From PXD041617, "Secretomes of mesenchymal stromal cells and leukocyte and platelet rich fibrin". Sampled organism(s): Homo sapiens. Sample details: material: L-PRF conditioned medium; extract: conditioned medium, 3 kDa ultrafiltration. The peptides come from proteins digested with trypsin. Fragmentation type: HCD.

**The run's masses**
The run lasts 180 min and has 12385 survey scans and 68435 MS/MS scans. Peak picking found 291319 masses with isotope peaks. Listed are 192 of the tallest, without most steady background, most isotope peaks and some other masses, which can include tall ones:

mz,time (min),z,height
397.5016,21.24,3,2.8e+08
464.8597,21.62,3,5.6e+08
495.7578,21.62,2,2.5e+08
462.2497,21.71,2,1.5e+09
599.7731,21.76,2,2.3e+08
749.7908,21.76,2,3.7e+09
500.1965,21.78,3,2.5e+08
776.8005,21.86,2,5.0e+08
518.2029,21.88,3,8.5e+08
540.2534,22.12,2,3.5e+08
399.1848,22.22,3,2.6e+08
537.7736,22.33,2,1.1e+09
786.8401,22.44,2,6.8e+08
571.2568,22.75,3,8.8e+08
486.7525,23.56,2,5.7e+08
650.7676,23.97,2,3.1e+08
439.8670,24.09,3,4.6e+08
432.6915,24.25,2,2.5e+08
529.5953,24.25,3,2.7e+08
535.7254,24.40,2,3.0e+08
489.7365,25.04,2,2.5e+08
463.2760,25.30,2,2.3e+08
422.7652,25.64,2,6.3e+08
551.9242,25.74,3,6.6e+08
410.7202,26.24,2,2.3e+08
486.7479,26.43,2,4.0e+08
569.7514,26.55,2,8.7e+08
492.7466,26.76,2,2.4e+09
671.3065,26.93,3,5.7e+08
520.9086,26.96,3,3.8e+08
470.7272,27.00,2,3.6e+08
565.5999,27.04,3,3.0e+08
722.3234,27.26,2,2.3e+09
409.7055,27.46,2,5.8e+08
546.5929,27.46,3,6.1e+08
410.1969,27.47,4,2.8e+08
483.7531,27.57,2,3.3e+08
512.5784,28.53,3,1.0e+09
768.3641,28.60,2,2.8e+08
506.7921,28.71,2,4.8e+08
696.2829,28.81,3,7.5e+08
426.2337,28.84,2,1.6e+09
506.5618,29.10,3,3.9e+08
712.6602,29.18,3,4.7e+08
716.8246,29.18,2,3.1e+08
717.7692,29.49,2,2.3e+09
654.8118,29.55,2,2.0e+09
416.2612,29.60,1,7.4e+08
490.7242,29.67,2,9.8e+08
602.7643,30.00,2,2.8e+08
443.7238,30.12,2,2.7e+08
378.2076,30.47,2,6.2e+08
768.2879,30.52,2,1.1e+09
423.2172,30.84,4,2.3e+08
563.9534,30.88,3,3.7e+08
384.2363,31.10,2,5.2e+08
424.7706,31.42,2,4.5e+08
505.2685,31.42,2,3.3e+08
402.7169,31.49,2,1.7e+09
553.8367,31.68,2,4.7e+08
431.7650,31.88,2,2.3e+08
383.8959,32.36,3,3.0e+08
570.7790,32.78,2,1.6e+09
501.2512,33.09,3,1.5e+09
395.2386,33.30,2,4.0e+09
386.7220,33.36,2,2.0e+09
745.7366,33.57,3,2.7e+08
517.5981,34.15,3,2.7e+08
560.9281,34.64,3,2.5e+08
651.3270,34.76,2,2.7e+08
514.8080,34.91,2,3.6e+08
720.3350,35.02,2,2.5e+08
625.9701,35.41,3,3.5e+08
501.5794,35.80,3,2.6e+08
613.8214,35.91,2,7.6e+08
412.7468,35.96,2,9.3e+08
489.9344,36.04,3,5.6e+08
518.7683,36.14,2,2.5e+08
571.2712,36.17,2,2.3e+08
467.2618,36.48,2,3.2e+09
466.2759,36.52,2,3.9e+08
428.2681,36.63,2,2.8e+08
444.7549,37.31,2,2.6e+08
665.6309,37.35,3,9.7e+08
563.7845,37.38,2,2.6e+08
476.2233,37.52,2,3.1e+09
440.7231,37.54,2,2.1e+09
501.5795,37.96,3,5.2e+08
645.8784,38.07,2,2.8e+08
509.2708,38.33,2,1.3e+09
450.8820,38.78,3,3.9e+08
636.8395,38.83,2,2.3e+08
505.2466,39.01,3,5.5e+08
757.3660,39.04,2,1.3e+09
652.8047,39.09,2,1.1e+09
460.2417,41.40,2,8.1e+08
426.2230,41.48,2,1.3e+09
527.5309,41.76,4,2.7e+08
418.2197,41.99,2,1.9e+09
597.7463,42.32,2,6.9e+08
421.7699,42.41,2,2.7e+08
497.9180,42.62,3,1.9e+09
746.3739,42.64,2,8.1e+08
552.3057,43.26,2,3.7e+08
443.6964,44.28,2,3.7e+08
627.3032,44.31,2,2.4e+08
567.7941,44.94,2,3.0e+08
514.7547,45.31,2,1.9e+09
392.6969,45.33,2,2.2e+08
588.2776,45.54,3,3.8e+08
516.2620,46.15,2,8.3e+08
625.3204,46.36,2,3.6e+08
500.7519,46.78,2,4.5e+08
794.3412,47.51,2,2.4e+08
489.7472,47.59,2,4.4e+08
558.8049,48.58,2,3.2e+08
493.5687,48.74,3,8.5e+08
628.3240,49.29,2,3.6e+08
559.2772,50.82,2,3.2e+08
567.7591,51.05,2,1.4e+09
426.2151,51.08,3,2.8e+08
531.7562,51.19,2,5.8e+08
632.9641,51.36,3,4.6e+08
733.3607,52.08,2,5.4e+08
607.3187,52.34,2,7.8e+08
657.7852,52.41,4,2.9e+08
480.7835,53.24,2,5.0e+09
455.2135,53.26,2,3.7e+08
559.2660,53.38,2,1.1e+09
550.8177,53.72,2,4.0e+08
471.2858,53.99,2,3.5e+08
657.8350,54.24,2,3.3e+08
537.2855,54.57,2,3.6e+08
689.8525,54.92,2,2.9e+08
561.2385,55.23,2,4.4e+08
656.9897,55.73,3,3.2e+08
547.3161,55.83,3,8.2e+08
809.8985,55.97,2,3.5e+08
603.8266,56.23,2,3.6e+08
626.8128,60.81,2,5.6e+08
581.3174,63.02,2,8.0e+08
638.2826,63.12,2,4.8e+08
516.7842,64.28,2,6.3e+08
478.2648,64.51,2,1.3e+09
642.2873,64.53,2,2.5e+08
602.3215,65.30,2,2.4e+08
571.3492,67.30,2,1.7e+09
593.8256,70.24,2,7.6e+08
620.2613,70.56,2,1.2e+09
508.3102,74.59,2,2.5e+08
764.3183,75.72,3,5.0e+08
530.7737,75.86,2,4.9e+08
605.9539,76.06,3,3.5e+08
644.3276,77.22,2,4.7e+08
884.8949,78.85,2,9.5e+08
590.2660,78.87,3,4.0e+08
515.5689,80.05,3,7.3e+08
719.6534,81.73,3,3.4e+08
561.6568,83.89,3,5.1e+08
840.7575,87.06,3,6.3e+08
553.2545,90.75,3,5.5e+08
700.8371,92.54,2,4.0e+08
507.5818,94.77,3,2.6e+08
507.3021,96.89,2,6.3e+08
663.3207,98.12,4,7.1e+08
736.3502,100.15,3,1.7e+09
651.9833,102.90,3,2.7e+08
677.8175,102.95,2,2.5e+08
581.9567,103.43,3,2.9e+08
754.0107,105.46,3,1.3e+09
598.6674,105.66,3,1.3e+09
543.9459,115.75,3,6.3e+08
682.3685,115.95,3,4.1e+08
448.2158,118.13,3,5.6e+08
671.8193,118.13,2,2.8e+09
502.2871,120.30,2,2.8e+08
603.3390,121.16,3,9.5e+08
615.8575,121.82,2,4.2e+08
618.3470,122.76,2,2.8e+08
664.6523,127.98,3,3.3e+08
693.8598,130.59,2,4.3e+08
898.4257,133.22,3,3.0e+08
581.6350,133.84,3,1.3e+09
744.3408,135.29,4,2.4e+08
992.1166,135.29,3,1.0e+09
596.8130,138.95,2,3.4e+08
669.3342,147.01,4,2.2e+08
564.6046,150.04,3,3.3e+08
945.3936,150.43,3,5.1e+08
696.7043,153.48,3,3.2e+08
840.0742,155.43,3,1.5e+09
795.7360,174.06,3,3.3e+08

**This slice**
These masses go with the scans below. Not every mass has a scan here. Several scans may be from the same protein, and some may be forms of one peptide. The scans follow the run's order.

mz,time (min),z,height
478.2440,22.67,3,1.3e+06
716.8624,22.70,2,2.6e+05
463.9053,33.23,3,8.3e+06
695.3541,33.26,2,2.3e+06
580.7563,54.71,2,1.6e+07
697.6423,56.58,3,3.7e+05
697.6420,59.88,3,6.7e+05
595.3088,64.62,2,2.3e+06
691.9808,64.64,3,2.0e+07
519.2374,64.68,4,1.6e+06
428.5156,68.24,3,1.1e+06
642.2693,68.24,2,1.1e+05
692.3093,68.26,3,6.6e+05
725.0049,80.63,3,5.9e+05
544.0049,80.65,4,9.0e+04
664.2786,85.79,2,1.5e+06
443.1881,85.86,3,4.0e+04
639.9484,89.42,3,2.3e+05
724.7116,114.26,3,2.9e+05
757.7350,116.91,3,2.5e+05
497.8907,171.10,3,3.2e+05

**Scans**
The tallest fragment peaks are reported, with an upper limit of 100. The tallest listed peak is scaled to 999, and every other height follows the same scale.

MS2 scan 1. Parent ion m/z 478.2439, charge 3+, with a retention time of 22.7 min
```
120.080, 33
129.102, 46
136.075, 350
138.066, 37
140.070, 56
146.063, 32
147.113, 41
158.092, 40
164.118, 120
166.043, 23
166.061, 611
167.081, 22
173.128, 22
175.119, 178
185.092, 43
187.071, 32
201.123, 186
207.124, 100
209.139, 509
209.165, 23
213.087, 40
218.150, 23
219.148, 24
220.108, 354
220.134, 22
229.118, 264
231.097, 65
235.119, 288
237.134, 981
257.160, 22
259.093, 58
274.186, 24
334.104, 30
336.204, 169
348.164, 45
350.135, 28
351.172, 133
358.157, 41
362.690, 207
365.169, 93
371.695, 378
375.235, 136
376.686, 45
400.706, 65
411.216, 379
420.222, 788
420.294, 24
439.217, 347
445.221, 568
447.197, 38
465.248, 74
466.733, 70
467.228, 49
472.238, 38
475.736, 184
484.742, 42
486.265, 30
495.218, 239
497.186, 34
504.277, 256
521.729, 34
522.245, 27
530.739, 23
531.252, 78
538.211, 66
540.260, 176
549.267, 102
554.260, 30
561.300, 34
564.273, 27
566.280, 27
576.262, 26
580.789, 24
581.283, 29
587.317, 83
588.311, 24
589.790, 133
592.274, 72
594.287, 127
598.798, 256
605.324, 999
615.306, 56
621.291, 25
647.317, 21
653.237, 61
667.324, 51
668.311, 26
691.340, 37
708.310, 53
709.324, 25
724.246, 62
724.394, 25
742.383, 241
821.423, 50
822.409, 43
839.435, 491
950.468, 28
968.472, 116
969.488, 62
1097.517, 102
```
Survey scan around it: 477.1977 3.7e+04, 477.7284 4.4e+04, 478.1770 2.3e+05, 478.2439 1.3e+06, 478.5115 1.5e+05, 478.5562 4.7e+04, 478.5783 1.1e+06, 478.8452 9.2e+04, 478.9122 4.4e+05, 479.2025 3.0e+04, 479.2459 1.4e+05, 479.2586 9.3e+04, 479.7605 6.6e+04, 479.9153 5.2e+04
Peptide matches:
1. VHVEEPHTETVR (near certain)
Source protein: Alpha-2-macroglobulin (A2M, P01023)
Peak annotations: 158.092: y1-NH3; 173.128: internal TV-CO; 175.119: y1; 201.123: internal TV; 207.124: internal PH-CO; 209.139: a2; 213.087: internal TE-H2O; 229.118: internal VE; 231.097: internal TE; 235.119: internal PH; 237.134: b2; 257.160: y2-NH3; 259.093: internal EE; 274.186: y2; 336.204: b3; 362.690: y6-H2O++; 371.695: y6++; 375.235: y3; 411.216: y7-H2O++; 420.222: y7++; 445.221: y11+++; 465.248: b4; 472.238: precursor-H2O+++; 475.736: y8-H2O++; 484.742: y8++; 486.265: y4-H2O; 495.218: internal HVEE; 504.277: y4; 540.260: y9-H2O++; 549.267: y9++; 587.317: y5-H2O; 589.790: y10-H2O++; 594.287: b5; 598.798: y10++; 605.324: y5; 667.324: y11++; 691.340: b6; 742.383: y6; 821.423: y7-H2O; 822.409: y7-NH3; 839.435: y7; 950.468: y8-H2O; 968.472: y8; 1097.517: y9

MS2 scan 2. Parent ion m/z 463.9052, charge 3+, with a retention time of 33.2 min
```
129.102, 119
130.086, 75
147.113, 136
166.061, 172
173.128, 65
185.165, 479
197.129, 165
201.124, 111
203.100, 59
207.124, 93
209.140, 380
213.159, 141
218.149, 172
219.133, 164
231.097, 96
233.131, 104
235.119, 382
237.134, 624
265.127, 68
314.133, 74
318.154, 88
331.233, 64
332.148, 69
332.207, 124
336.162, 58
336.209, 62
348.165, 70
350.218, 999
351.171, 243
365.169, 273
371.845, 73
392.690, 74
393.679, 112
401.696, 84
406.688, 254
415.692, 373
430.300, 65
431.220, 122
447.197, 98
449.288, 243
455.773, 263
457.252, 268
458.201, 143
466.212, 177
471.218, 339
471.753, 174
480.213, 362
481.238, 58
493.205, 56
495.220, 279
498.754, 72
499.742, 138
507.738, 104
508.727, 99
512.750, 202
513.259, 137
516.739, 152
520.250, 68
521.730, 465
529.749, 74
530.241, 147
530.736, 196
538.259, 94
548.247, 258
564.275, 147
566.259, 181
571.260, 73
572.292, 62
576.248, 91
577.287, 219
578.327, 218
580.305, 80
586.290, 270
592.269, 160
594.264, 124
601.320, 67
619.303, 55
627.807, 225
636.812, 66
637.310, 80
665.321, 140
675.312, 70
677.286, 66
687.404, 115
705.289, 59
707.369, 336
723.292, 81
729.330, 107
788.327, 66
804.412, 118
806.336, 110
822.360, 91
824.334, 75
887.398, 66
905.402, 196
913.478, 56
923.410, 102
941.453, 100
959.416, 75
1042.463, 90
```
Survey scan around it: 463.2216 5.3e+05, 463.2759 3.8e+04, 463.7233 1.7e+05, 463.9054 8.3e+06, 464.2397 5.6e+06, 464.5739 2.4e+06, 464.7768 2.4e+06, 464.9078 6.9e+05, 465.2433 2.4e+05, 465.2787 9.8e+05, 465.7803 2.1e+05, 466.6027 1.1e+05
Peptide matches:
1. LVHVEEPHTETV (near certain)
Source protein: Alpha-2-macroglobulin (A2M, P01023)
Peak annotations: 185.165: a2; 201.124: y2-H2O; 213.159: b2; 219.133: y2; 332.207: b3-H2O; 350.218: b3; 406.688: y7++; 431.220: y4-H2O; 449.288: b4; 471.218: y8++; 493.205: internal EEPH; 495.220: internal HVEE; 566.259: internal PHTET; 577.287: b10-H2O++; 578.327: b5; 586.290: y5; 627.807: b11-H2O++; 636.812: b11++; 637.310: b11++ iso1; 665.321: y6-H2O; 707.369: b6; 804.412: b7; 923.410: y8-H2O

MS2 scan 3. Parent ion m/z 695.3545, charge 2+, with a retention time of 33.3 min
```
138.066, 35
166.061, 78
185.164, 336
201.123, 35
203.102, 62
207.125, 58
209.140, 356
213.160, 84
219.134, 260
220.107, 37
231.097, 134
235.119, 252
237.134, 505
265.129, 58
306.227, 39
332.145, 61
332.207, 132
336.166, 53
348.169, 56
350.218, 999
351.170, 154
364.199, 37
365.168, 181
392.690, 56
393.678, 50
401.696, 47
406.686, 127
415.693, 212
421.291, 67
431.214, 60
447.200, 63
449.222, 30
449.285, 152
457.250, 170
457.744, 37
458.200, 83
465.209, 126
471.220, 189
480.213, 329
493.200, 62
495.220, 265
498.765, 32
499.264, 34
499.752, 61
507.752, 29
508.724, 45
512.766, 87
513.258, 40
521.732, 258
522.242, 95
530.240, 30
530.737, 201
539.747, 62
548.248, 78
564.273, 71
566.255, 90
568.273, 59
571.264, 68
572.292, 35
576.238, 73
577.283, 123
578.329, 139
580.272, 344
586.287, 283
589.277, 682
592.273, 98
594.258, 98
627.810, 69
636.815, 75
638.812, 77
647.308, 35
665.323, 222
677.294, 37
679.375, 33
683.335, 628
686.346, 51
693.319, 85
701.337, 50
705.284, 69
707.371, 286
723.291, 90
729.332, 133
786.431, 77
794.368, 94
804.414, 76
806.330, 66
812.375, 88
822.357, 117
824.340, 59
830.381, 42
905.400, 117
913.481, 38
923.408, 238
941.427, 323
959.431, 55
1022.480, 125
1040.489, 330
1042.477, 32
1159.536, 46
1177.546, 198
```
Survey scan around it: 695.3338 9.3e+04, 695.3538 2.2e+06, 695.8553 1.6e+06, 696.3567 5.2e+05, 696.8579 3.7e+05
The same neutral mass as scan 2, in a different charge state and at about the same time. Recurring here: scan 2's b2, b3, b4, b5, b6, b11++, y2 and y5.
Peptide matches:
1. LVHVEEPHTETV (near certain)
Source protein: Alpha-2-macroglobulin (A2M, P01023)
Peak annotations: 185.164: a2; 201.123: y2-H2O; 203.102: internal TE-CO; 207.125: internal PH-CO; 209.140: internal VH-CO; 213.160: b2; 219.134: y2; 231.097: internal TE; 235.119: internal PH; 237.134: internal VH; 332.145: internal TET; 332.207: b3-H2O; 336.166: internal PHT; 350.218: b3; 421.291: a4; 431.214: y4-H2O; 449.222: y4; 449.285: b4; 465.209: internal EPHT; 495.220: internal HVEE; 512.766: b9-H2O++; 566.255: internal PHTET; 568.273: y5-H2O; 577.283: b10-H2O++; 578.329: b5; 580.272: y10-H2O++; 586.287: y5; 589.277: y10++; 627.810: b11-H2O++; 636.815: b11++; 638.812: y11++; 665.323: y6-H2O; 679.375: a6; 683.335: y6; 686.346: precursor-H2O++; 707.371: b6; 794.368: y7-H2O; 812.375: y7; 923.408: y8-H2O; 941.427: y8; 1022.480: y9-H2O; 1040.489: y9; 1159.536: y10-H2O; 1177.546: y10

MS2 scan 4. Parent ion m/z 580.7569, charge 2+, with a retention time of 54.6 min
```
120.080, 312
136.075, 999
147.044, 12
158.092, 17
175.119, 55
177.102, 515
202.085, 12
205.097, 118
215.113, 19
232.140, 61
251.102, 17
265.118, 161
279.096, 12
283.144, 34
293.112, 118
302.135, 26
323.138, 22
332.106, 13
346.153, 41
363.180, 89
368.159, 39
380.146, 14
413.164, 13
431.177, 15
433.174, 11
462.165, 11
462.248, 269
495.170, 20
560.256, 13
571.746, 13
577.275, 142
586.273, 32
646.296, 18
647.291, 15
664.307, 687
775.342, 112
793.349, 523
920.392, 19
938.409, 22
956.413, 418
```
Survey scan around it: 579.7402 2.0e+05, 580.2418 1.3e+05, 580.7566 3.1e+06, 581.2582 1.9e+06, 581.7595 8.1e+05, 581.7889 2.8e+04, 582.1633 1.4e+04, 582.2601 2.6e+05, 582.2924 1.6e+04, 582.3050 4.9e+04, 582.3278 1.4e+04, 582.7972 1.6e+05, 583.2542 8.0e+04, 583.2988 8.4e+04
Peptide matches:
1. GFYESDVMGR (near certain)
Source protein: Alpha-2-macroglobulin (A2M, P01023)
Peak annotations: 120.080: immonium F; 136.075: immonium Y; 158.092: y1-NH3; 175.119: y1; 177.102: a2; 205.097: b2; 215.113: y2-NH3; 232.140: y2; 265.118: internal YE-CO; 293.112: internal YE; 302.135: internal SDV; 332.106: internal ESD; 346.153: y3-NH3; 363.180: y3; 368.159: b3; 380.146: internal YES; 431.177: internal ESDV; 433.174: internal SDVM; 462.248: y4; 495.170: internal YESD; 571.746: precursor-H2O++; 577.275: y5; 646.296: y6-H2O; 664.307: y6; 775.342: y7-H2O; 793.349: y7; 938.409: y8-H2O; 956.413: y8

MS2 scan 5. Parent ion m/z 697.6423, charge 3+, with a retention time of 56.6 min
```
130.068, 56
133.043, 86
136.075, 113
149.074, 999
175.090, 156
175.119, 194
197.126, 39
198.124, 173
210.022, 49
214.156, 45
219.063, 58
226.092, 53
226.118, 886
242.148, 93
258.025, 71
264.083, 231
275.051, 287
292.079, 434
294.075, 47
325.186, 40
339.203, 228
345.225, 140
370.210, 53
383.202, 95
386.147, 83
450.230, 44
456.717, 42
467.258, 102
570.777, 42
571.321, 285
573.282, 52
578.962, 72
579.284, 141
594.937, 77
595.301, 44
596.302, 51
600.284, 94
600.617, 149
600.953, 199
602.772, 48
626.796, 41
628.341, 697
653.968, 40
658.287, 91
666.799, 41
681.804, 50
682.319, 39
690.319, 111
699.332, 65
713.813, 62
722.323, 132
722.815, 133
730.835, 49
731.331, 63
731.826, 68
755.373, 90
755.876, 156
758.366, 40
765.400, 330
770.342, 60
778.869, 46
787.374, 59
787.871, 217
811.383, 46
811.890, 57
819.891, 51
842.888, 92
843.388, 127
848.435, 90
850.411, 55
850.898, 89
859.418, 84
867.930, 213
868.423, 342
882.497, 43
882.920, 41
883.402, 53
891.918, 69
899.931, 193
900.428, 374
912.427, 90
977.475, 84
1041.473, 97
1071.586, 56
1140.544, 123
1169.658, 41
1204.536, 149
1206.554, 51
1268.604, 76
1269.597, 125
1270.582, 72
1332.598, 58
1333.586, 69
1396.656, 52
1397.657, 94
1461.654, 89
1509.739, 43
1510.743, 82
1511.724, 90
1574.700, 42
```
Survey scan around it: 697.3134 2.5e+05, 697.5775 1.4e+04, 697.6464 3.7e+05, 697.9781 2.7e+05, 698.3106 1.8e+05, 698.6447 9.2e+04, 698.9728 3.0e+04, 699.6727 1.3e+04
Peptide matches:
1. MC(cam)PQLQ(deam)QYEM(ox)HGPEGLR (toss-up)
2. MC(cam)PQ(deam)LQQYEM(ox)HGPEGLR (long shot)
3. MC(cam)PQLQQ(deam)YEM(ox)HGPEGLR (long shot)
Positional isomers that this scan does not fully resolve.
Source protein: Alpha-2-macroglobulin (A2M, P01023)
Peak annotations (top candidate): 133.043: immonium C(cam); 136.075: immonium Y; 175.119: y1; 264.083: a2; 292.079: b2; 339.203: internal PQL; 345.225: y3; 383.202: y7++; 386.147: internal C(cam)PQ; 456.717: y8++; 570.777: y10-CH4SO++; 571.321: y5; 596.302: internal PQLQ(deam)Q; 600.617: y15+++; 600.953: y15+++ iso1; 602.772: y10++; 628.341: y6; 658.287: y11-NH3++; 666.799: y11++; 722.323: y12-H2O++; 722.815: y12-NH3++; 731.331: y12++; 765.400: y7; 778.869: y13-H2O++; 787.871: y13++; 842.888: y14-H2O++; 843.388: y14-NH3++; 848.435: y8-CH4SO; 868.423: y15-CH4SO++; 891.918: y15-NH3++; 900.428: y15++; 912.427: y8; 977.475: y9-CH4SO; 1041.473: y9; 1140.544: y10-CH4SO; 1204.536: y10; 1268.604: y11-CH4SO; 1332.598: y11; 1461.654: y12; 1574.700: y13

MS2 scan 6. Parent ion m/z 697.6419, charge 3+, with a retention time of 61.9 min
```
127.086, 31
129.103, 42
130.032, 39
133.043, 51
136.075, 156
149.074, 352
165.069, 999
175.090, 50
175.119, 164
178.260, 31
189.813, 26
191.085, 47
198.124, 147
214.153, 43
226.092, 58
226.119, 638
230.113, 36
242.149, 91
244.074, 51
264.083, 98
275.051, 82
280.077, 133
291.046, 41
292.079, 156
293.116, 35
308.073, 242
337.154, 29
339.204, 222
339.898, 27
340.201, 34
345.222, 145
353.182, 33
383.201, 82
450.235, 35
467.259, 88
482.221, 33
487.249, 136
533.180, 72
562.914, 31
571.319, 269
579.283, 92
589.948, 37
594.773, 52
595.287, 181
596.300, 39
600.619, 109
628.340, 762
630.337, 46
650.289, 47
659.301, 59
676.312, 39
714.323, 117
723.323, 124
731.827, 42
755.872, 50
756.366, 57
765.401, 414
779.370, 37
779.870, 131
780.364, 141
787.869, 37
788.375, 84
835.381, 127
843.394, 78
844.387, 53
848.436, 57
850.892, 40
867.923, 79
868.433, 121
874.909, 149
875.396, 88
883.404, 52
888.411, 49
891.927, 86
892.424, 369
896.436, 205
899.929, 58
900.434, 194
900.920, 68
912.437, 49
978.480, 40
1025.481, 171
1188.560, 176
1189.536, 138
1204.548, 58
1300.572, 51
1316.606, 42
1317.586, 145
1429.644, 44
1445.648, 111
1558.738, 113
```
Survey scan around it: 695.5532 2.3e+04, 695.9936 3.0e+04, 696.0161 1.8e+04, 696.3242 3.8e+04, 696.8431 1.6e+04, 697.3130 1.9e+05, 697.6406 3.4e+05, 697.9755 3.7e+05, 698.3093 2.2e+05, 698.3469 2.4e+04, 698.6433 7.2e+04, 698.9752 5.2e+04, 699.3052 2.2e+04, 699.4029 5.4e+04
Peptide matches:
1. M(ox)C(cam)PQLQQ(deam)YEMHGPEGLR (very likely)
Source protein: Alpha-2-macroglobulin (A2M, P01023)
Peak annotations: 133.043: immonium C(cam); 136.075: immonium Y; 175.119: y1; 198.124: internal PQ-CO; 214.153: internal QL-CO; 226.119: internal PQ; 242.149: internal QL; 244.074: b2-CH4SO; 280.077: a2; 308.073: b2; 339.204: internal PQL; 345.222: y3; 383.201: y7++; 467.259: internal PQLQ; 533.180: b4; 571.319: y5; 594.773: y10++; 595.287: y15+++; 596.300: internal PQLQQ(deam); 628.340: y6; 650.289: y11-H2O++; 659.301: y11++; 676.312: precursor-CH4SO+++; 714.323: y12-H2O++; 723.323: y12++; 765.401: y7; 779.870: y13++; 835.381: y14-NH3++; 883.404: y15-H2O++; 892.424: y15++; 896.436: y8; 1025.481: y9; 1188.560: y10; 1300.572: y11-NH3; 1317.586: y11; 1445.648: y12; 1558.738: y13

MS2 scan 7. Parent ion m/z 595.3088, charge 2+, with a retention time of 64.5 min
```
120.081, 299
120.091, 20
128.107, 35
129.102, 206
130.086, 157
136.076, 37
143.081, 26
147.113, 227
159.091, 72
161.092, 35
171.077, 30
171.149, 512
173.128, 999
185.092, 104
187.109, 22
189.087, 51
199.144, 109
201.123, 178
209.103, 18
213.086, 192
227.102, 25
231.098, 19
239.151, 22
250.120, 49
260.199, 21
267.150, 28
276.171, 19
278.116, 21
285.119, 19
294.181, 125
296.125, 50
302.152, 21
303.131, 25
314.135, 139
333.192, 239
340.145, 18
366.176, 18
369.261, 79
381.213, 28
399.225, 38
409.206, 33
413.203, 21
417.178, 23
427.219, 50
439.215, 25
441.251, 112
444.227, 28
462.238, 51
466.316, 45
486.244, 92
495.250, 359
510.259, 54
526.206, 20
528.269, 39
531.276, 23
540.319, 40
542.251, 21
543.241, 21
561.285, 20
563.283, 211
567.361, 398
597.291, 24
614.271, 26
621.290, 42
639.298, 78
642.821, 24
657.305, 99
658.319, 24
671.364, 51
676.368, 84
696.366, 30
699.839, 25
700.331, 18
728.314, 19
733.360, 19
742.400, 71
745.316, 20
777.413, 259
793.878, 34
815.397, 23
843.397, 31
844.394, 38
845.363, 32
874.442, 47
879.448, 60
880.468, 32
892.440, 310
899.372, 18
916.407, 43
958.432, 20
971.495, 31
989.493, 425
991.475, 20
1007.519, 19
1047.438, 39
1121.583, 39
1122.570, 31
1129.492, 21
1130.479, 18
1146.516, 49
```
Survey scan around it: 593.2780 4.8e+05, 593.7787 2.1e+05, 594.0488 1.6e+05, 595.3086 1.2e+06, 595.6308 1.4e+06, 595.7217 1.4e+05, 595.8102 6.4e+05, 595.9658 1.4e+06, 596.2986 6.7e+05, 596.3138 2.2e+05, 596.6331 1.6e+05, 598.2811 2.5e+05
Peptide matches:
1. TVPDTITEWK (near certain)
Source protein: Alpha-2-macroglobulin (A2M, P01023) (or a close relative)
Peak annotations: 129.102: y1-H2O; 130.086: y1-NH3; 147.113: y1; 159.091: immonium W; 173.128: a2; 185.092: internal PD-CO; 201.123: b2; 213.086: internal PD; 231.098: internal TE; 296.125: internal PDT-H2O; 314.135: internal PDT; 333.192: y2; 413.203: b4; 417.178: internal TEW; 427.219: internal PDTI; 444.227: y3-H2O; 462.238: y3; 486.244: y8-H2O++; 495.250: y8++; 528.269: internal PDTIT; 563.283: y4; 657.305: internal PDTITE; 676.368: y5; 777.413: y6; 892.440: y7; 989.493: y8

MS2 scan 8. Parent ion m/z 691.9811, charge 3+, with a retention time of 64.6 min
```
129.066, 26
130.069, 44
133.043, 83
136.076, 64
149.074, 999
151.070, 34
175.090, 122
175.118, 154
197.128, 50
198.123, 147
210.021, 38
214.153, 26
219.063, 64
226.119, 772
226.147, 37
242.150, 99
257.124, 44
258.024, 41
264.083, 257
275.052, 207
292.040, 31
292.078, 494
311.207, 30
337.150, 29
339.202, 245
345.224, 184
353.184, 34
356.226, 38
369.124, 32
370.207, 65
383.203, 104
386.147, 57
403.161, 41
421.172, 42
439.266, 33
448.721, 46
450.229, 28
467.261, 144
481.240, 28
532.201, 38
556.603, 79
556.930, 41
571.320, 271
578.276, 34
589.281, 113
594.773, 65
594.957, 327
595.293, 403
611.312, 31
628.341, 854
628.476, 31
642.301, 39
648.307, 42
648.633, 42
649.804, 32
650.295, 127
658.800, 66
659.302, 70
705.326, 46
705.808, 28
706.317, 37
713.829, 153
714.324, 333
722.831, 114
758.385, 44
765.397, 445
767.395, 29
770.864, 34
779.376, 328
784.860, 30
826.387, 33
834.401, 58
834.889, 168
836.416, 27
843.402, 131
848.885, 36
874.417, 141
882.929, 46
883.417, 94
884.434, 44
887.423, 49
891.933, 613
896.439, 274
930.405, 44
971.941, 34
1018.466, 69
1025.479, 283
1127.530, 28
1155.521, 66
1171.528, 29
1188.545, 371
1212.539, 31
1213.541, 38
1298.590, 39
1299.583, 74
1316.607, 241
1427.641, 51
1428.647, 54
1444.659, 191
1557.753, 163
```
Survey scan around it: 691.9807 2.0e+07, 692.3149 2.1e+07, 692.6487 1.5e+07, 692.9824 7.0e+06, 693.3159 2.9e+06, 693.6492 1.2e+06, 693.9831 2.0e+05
Relative to scan 6, this peptide measures about 16.98 Da lighter. The peaks in common include scan 6's y5, y6, y7, y7++, y8, y9, y10 and y10++.
Peptide matches:
1. MC(cam)PQLQQYEMHGPEGLR (near certain)
Source protein: Alpha-2-macroglobulin (A2M, P01023)
Peak annotations: 133.043: immonium C(cam); 136.076: immonium Y; 175.118: y1; 198.123: internal PQ-CO; 214.153: internal QL-CO; 226.119: internal PQ; 242.150: internal QL; 257.124: internal QQ; 264.083: a2; 292.078: b2; 339.202: internal PQL; 345.224: y3; 370.207: internal QLQ; 383.203: y7++; 386.147: internal C(cam)PQ; 403.161: internal QYE-H2O; 421.172: internal QYE; 448.721: y8++; 467.261: internal PQLQ; 571.320: y5; 594.773: y10++; 594.957: y15+++; 595.293: y15+++ iso1; 611.312: y6-NH3; 628.341: y6; 649.804: y11-H2O++; 650.295: y11-NH3++; 658.800: y11++; 659.302: y11++ iso1; 713.829: y12-H2O++; 714.324: y12-NH3++; 722.831: y12++; 758.385: internal PQLQQY; 765.397: y7; 770.864: y13-NH3++; 779.376: y13++; 834.401: y14-H2O++; 834.889: y14-NH3++; 843.402: y14++; 882.929: y15-H2O++; 883.417: y15-NH3++; 891.933: y15++; 896.439: y8; 971.941: y16++; 1025.479: y9; 1171.528: y10-NH3; 1188.545: y10; 1298.590: y11-H2O; 1299.583: y11-NH3; 1316.607: y11; 1427.641: y12-NH3; 1428.647: y12-NH3 iso1; 1444.659: y12; 1557.753: y13

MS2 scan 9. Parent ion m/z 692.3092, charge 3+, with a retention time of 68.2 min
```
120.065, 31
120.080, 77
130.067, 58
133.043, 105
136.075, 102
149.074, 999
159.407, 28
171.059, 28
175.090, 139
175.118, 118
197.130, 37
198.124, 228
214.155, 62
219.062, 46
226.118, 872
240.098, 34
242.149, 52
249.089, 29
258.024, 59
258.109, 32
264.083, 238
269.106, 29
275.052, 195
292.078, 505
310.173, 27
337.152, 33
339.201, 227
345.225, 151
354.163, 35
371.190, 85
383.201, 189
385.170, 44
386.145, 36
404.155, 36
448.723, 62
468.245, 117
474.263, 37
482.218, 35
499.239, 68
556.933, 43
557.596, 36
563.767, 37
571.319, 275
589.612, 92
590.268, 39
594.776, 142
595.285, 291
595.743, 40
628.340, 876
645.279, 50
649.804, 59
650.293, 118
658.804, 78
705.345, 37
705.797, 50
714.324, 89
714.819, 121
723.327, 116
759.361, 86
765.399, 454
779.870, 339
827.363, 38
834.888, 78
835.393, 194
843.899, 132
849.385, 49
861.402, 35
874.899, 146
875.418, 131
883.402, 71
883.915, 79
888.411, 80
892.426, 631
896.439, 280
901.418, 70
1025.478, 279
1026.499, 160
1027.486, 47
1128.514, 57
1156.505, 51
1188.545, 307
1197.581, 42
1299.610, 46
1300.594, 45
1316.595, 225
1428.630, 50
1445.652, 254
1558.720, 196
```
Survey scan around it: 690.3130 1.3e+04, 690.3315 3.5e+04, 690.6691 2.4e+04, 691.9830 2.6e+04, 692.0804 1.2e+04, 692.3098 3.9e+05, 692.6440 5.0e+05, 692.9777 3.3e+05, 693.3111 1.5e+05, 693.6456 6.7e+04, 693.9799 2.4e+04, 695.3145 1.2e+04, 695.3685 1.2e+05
Against scan 8, the neutral mass is about 0.98 Da heavier. Recurring here: scan 8's y7++, y8, y8++, y9, y10, y10++, y11 and y11++. Moved by the same mass, divided by the ion's charge: scan 8's y12 to 1445.652, y12++ to 723.327, y13 to 1558.720, y13++ to 779.870, y14++ to 843.899.
Peptide matches:
1. MC(cam)PQLQ(deam)QYEMHGPEGLR (near certain)
Source protein: Alpha-2-macroglobulin (A2M, P01023)
Peak annotations: 133.043: immonium C(cam); 136.075: immonium Y; 175.118: y1; 198.124: internal PQ-CO; 214.155: internal QL-CO; 226.118: internal PQ; 242.149: internal QL; 258.109: internal Q(deam)Q; 264.083: a2; 269.106: internal MH; 292.078: b2; 339.201: internal PQL; 345.225: y3; 371.190: internal QLQ(deam); 383.201: y7++; 448.723: y8++; 468.245: internal PQLQ(deam); 474.263: y4; 571.319: y5; 594.776: y10++; 595.285: y15+++; 628.340: y6; 649.804: y11-H2O++; 650.293: y11-NH3++; 658.804: y11++; 714.324: y12-H2O++; 714.819: y12-NH3++; 723.327: y12++; 759.361: internal PQLQ(deam)QY; 765.399: y7; 779.870: y13++; 834.888: y14-H2O++; 835.393: y14-NH3++; 843.899: y14++; 883.915: y15-NH3++; 892.426: y15++; 896.439: y8; 1025.478: y9; 1188.545: y10; 1316.595: y11; 1428.630: y12-NH3; 1445.652: y12; 1558.720: y13

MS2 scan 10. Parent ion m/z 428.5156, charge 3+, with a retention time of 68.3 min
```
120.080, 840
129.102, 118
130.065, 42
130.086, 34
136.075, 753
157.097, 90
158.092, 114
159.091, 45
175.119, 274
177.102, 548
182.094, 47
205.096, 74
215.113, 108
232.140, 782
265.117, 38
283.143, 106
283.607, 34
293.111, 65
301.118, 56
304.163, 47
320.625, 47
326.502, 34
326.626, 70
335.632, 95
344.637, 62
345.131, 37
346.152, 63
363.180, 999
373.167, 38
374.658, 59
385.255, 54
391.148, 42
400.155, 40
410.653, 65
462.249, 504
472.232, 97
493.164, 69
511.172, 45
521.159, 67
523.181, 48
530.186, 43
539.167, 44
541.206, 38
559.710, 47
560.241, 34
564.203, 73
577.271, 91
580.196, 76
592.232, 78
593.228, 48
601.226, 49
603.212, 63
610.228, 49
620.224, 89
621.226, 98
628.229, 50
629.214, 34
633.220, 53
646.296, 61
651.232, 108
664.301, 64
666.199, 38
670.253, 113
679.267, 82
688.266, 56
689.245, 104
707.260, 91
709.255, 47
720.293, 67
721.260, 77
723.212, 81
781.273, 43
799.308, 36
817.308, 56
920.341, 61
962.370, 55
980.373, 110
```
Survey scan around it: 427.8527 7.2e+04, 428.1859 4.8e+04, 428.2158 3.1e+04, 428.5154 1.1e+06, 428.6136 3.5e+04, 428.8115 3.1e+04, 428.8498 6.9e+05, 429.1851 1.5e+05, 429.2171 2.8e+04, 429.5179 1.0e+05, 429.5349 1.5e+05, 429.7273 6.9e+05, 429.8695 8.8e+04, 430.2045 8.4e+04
Against scan 4, the neutral mass is about 123.03 Da heavier. Shared peaks include that scan's y1, y2, y3 and y4.
Peptide matches:
1. VGFYESDVMGR plus an aluminium ion in place of three protons (+23.958 Da), site not determined (very likely)
Source protein: Alpha-2-macroglobulin (A2M, P01023)
Peak annotations: 120.080: immonium F; 129.102: a2; 136.075: immonium Y; 157.097: b2; 158.092: y1-NH3; 175.119: y1; 177.102: internal GF-CO; 182.094: y3++; 205.096: internal GF; 215.113: y2-NH3; 232.140: y2; 265.117: internal YE-CO; 293.111: internal YE; 301.118: y5++; 304.163: b3; 335.632: y6-H2O++; 344.637: y6++; 346.152: y3-NH3; 363.180: y3; 400.155: y7-H2O++; 462.249: y4; 670.253: y6-H2O; 688.266: y6; 817.308: y7; 962.370: y8-H2O; 980.373: y8

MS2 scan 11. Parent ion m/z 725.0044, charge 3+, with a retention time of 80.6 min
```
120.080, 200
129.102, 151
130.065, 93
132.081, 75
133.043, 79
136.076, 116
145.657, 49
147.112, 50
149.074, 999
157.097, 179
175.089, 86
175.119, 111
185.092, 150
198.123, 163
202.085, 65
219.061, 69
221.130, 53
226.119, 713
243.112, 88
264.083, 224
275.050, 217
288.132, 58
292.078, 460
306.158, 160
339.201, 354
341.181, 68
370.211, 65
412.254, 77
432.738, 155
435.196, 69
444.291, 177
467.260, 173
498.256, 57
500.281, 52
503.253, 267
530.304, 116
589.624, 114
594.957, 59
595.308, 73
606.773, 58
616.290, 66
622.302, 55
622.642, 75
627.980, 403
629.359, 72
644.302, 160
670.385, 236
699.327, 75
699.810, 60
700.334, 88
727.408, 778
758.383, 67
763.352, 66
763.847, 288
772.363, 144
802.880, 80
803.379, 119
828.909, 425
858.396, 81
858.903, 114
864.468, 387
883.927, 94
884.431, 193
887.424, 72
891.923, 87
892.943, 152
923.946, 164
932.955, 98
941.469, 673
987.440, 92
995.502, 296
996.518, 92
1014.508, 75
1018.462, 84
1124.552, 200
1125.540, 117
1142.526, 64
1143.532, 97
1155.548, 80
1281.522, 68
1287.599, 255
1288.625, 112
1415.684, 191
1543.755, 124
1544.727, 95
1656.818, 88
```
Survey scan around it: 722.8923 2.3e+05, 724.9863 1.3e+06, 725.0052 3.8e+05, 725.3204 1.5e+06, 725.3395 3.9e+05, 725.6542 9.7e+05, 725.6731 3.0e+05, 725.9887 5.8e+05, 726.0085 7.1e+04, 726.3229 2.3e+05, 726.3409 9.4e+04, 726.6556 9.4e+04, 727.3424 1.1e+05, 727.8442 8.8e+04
Relative to scan 8, the neutral mass is about 99.07 Da heavier. Recurring here: that scan's b2. Moved by the same mass, divided by the ion's charge: scan 8's y3 to 444.291 (y4 here), y5 to 670.385 (y6 here), y6 to 727.408 (y7 here), y7 to 864.468 (y8 here), y7++ to 432.738 (y8++ here).
Peptide matches:
1. MC(cam)PQLQQYEMHGPEGLRV (near certain)
Source protein: Alpha-2-macroglobulin (A2M, P01023)
Peak annotations: 133.043: immonium C(cam); 136.076: immonium Y; 198.123: internal PQ-CO; 226.119: internal PQ; 264.083: a2; 292.078: b2; 339.201: internal PQL; 370.211: internal QLQ; 432.738: y8++; 444.291: y4; 467.260: internal PQLQ; 498.256: y9++; 627.980: y16+++; 644.302: y11++; 670.385: y6; 699.327: y12-H2O++; 727.408: y7; 758.383: internal PQLQQY; 763.352: y13-H2O++; 763.847: y13-NH3++; 772.363: y13++; 828.909: y14++; 864.468: y8; 883.927: y15-H2O++; 884.431: y15-NH3++; 892.943: y15++; 932.955: y16-NH3++; 941.469: y16++; 995.502: y9; 1124.552: y10; 1287.599: y11; 1415.684: y12; 1543.755: y13; 1656.818: y14

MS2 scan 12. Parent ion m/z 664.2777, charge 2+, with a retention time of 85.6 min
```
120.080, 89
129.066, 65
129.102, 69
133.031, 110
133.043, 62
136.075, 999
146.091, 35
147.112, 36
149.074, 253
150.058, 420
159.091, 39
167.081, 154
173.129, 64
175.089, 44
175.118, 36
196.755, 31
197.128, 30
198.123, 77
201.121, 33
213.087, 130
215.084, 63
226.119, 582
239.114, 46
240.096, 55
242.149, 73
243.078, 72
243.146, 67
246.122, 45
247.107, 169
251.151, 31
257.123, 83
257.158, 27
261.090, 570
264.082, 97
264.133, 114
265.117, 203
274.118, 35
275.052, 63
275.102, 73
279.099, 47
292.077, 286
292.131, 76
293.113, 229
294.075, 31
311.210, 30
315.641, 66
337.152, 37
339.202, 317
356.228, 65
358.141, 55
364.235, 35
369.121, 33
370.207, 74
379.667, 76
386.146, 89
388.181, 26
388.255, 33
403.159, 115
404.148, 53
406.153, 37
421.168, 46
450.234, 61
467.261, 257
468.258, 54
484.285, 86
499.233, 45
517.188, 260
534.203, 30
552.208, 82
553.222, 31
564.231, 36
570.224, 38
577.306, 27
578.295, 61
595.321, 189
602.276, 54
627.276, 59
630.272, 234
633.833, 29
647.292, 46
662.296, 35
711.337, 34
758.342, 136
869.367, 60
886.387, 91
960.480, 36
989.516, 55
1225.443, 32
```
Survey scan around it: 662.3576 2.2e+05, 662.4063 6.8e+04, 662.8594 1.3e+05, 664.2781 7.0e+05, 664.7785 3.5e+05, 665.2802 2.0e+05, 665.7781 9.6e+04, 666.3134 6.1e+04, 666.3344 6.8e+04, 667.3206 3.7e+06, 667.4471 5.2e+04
Compared with scan 8, the neutral mass is about 746.38 Da lighter. The peaks in common include scan 8's b2. Moved by the same mass: that scan's y8 to 150.058 (y1 here), y9 to 279.099 (y2 here), y11 to 570.224 (y4 here).
Peptide matches:
1. MC(cam)PQLQQYEM (near certain)
Source protein: Alpha-2-macroglobulin (A2M, P01023)
Peak annotations: 133.043: immonium C(cam); 136.075: immonium Y; 150.058: y1; 261.090: y2-H2O; 264.082: a2; 279.099: y2; 292.077: b2; 339.202: internal PQL; 370.207: internal QLQ; 386.146: internal C(cam)PQ; 403.159: internal QYE-H2O; 421.168: internal QYE; 467.261: internal PQLQ; 499.233: internal C(cam)PQL; 517.188: b4; 552.208: y4-H2O; 570.224: y4; 595.321: internal PQLQQ; 602.276: a5; 630.272: b5; 869.367: b7-NH3; 886.387: b7

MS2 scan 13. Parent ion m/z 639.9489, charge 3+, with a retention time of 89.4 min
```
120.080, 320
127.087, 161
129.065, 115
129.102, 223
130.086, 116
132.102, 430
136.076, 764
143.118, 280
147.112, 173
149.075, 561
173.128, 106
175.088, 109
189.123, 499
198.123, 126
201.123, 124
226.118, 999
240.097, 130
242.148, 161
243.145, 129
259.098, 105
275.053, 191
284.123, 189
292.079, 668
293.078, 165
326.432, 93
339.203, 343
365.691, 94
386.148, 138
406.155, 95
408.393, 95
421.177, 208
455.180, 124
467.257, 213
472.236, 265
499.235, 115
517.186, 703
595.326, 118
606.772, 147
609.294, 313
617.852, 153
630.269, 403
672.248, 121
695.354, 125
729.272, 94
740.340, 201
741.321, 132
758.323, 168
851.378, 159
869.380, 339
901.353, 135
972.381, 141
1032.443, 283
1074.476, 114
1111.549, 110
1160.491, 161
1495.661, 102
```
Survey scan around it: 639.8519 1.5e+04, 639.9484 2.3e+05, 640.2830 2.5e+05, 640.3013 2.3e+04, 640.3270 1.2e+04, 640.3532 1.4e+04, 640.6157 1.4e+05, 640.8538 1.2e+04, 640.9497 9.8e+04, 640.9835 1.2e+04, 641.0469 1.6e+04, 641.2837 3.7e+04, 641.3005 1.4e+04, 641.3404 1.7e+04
Against scan 8, the neutral mass is about 156.10 Da lighter. Shared peaks include that scan's b2. Moved by the same mass: that scan's y3 to 189.123 (y2 here), y6 to 472.236 (y5 here), y7 to 609.294 (y6 here), y8 to 740.340 (y7 here), y9 to 869.380 (y8 here).
Peptide matches:
1. MC(cam)PQLQQYEMHGPEGL (near certain)
Source protein: Alpha-2-macroglobulin (A2M, P01023)
Peak annotations: 132.102: y1; 136.076: immonium Y; 189.123: y2; 198.123: internal PQ-CO; 226.118: internal PQ; 242.148: internal QL; 284.123: internal GPE; 292.079: b2; 339.203: internal PQL; 386.148: internal C(cam)PQ; 467.257: internal PQLQ; 472.236: y5; 499.235: internal C(cam)PQL; 517.186: b4; 609.294: y6; 630.269: b5; 740.340: y7; 741.321: b6-NH3; 758.323: b6; 851.378: y8-H2O; 869.380: y8; 1032.443: y9; 1160.491: y10

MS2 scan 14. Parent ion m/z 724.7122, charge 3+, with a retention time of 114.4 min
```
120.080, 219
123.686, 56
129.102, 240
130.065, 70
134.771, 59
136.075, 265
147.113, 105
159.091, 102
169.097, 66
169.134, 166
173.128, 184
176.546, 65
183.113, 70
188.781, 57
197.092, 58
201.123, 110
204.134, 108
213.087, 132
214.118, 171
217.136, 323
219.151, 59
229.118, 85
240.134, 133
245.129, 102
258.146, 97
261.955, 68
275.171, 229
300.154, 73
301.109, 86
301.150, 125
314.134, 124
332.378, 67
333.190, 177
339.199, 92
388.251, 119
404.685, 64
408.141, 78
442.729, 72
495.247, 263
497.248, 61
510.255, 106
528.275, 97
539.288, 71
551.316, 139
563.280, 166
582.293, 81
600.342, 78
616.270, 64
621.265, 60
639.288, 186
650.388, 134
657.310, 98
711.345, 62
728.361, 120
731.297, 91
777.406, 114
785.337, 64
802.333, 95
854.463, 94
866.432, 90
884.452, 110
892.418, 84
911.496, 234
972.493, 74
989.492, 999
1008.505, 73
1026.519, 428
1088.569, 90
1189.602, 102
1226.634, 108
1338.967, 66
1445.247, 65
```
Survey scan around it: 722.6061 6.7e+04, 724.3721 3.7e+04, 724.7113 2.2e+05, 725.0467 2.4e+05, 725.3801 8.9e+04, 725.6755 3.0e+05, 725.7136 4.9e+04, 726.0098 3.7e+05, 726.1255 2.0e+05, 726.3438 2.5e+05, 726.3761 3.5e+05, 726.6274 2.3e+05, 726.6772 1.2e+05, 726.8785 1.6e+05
Relative to scan 7, this peptide measures about 982.51 Da heavier. Recurring here: that scan's y1, y2, y4, y6, y8 and y8++.
Peptide matches:
1. VNSAGVAEVGVTVPDTITEWK (near certain)
Source protein: Alpha-2-macroglobulin (A2M, P01023)
Peak annotations: 129.102: y1-H2O; 147.113: y1; 159.091: immonium W; 197.092: b2-NH3; 214.118: b2; 240.134: internal GVT-H2O; 258.146: internal GVT; 300.154: internal VAE; 301.150: b3; 314.134: internal PDT; 333.190: y2; 495.247: y8++; 528.275: b6; 563.280: y4; 582.293: b7-NH3; 657.310: internal PDTITE; 711.345: b8-NH3; 728.361: b8; 777.406: y6; 866.432: b10-H2O; 884.452: b10; 989.492: y8; 1088.569: y9; 1189.602: y10

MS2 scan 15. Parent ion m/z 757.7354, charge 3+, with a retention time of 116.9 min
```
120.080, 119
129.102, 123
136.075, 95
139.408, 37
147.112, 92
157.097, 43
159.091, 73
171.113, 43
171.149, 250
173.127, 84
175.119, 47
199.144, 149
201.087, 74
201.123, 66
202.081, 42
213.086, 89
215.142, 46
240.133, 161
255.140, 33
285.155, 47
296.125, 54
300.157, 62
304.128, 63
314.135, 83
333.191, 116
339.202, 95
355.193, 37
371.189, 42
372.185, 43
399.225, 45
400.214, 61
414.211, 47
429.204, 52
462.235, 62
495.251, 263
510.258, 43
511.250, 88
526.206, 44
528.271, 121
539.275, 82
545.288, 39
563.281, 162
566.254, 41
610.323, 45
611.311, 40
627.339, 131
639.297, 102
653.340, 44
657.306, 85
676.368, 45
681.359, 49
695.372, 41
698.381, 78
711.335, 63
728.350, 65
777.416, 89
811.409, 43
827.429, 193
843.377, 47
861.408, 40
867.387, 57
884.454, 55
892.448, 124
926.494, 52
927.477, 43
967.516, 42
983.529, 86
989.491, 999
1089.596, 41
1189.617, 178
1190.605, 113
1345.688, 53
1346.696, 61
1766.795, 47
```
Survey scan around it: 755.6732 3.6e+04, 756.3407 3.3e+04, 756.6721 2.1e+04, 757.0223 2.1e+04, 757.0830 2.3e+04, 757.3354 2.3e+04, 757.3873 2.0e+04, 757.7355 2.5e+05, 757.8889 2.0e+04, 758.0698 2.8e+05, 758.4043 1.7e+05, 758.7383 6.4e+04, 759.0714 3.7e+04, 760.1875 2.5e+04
Against scan 14, this peptide measures about 99.07 Da heavier. Recurring here: that scan's y1, y2, y4, y6, y8, y8++ and y10. Moved by the same mass: that scan's b3 to 400.214 (b4 here), b6 to 627.339 (b7 here), b8 to 827.429 (b9 here), b10 to 983.529 (b11 here).
Peptide matches:
1. VVNSAGVAEVGVTVPDTITEWK (near certain)
Source protein: Alpha-2-macroglobulin (A2M, P01023)
Peak annotations: 129.102: y1-H2O; 147.112: y1; 157.097: internal GV; 159.091: immonium W; 171.113: internal VA; 171.149: a2; 173.127: internal VT-CO; 199.144: b2; 201.087: internal AE; 201.123: internal VT; 202.081: internal NS; 213.086: internal PD; 296.125: internal PDT-H2O; 300.157: internal VAE; 314.135: internal PDT; 333.191: y2; 372.185: internal VNSA; 399.225: internal VAEV; 400.214: b4; 462.235: y3; 495.251: y8++; 510.258: b6-H2O; 511.250: b6-NH3; 528.271: b6; 563.281: y4; 610.323: b7-NH3; 627.339: b7; 657.306: internal PDTITE; 676.368: y5; 681.359: b8-NH3; 698.381: b8; 777.416: y6; 827.429: b9; 892.448: y7; 926.494: b10; 927.477: y18-H2O++; 983.529: b11; 989.491: y8; 1189.617: y10; 1345.688: y12; 1346.696: y12 iso1

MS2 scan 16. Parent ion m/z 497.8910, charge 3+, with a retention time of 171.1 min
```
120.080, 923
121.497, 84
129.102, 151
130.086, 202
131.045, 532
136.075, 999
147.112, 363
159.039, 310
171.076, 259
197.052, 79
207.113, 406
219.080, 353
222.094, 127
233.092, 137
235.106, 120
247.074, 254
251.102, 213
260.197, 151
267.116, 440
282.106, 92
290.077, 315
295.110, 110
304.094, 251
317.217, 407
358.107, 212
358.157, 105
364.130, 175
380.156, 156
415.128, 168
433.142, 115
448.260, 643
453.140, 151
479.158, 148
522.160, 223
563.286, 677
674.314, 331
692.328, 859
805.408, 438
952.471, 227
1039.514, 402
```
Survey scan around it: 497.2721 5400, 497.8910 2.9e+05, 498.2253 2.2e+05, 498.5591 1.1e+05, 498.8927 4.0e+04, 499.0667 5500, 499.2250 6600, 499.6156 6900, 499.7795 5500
Peptide matches:
1. (carb)-DMYSFLEDMGLK (very likely)
Source protein: Alpha-2-macroglobulin (A2M, P01023)
Peak annotations: 120.080: immonium F; 129.102: y1-H2O; 130.086: y1-NH3; 131.045: a1; 136.075: immonium Y; 147.112: y1; 159.039: b1; 207.113: internal SF-CO; 219.080: internal DM-CO; 233.092: internal YS-H2O; 235.106: internal SF; 247.074: internal DM; 251.102: internal YS; 260.197: y2; 267.116: internal MY-CO; 290.077: b2; 295.110: internal MY; 304.094: internal DMG; 317.217: y3; 358.157: internal LED; 448.260: y4; 453.140: b3; 522.160: b4-H2O; 563.286: y5; 674.314: y6-H2O; 692.328: y6; 805.408: y7; 952.471: y8; 1039.514: y9

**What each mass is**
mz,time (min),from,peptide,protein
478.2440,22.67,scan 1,VHVEEPHTETVR,A2M
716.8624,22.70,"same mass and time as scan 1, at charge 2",VHVEEPHTETVR,A2M
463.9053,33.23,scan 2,LVHVEEPHTETV,A2M
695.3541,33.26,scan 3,LVHVEEPHTETV,A2M
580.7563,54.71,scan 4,GFYESDVMGR,A2M
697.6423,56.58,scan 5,MC(cam)PQLQ(deam)QYEM(ox)HGPEGLR (site uncertain),A2M
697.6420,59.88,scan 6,M(ox)C(cam)PQLQQ(deam)YEMHGPEGLR,A2M
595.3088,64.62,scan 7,TVPDTITEWK,A2M (or a close relative)
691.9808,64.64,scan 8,MC(cam)PQLQQYEMHGPEGLR,A2M
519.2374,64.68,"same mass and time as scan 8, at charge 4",MC(cam)PQLQQYEMHGPEGLR,A2M
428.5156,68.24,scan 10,VGFYESDVMGR with an aluminium ion in place of three protons (+23.958 Da); the site is not settled,A2M
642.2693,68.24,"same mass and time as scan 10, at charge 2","VGFYESDVMGR plus an aluminium ion in place of three protons (+23.958 Da), site not determined",A2M
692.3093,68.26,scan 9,MC(cam)PQLQ(deam)QYEMHGPEGLR,A2M
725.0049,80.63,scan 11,MC(cam)PQLQQYEMHGPEGLRV,A2M
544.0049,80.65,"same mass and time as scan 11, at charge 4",MC(cam)PQLQQYEMHGPEGLRV,A2M
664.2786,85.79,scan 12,MC(cam)PQLQQYEM,A2M
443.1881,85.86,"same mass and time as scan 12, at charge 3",MC(cam)PQLQQYEM,A2M
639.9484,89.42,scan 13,MC(cam)PQLQQYEMHGPEGL,A2M
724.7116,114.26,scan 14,VNSAGVAEVGVTVPDTITEWK,A2M
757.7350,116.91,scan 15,VVNSAGVAEVGVTVPDTITEWK,A2M
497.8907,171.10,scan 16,(carb)-DMYSFLEDMGLK,A2M

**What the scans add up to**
- Scans 1, 2, 3, 4, 5, 6, 7, 8, 9, 10, 11, 12, 13, 14, 15 and 16: 12 peptides of Alpha-2-macroglobulin (A2M, P01023). These scans cover residues 665-676, 688-715, 720-732 and 745-766 of its 1474 residues. 1 of the peptides could also come from a close relative.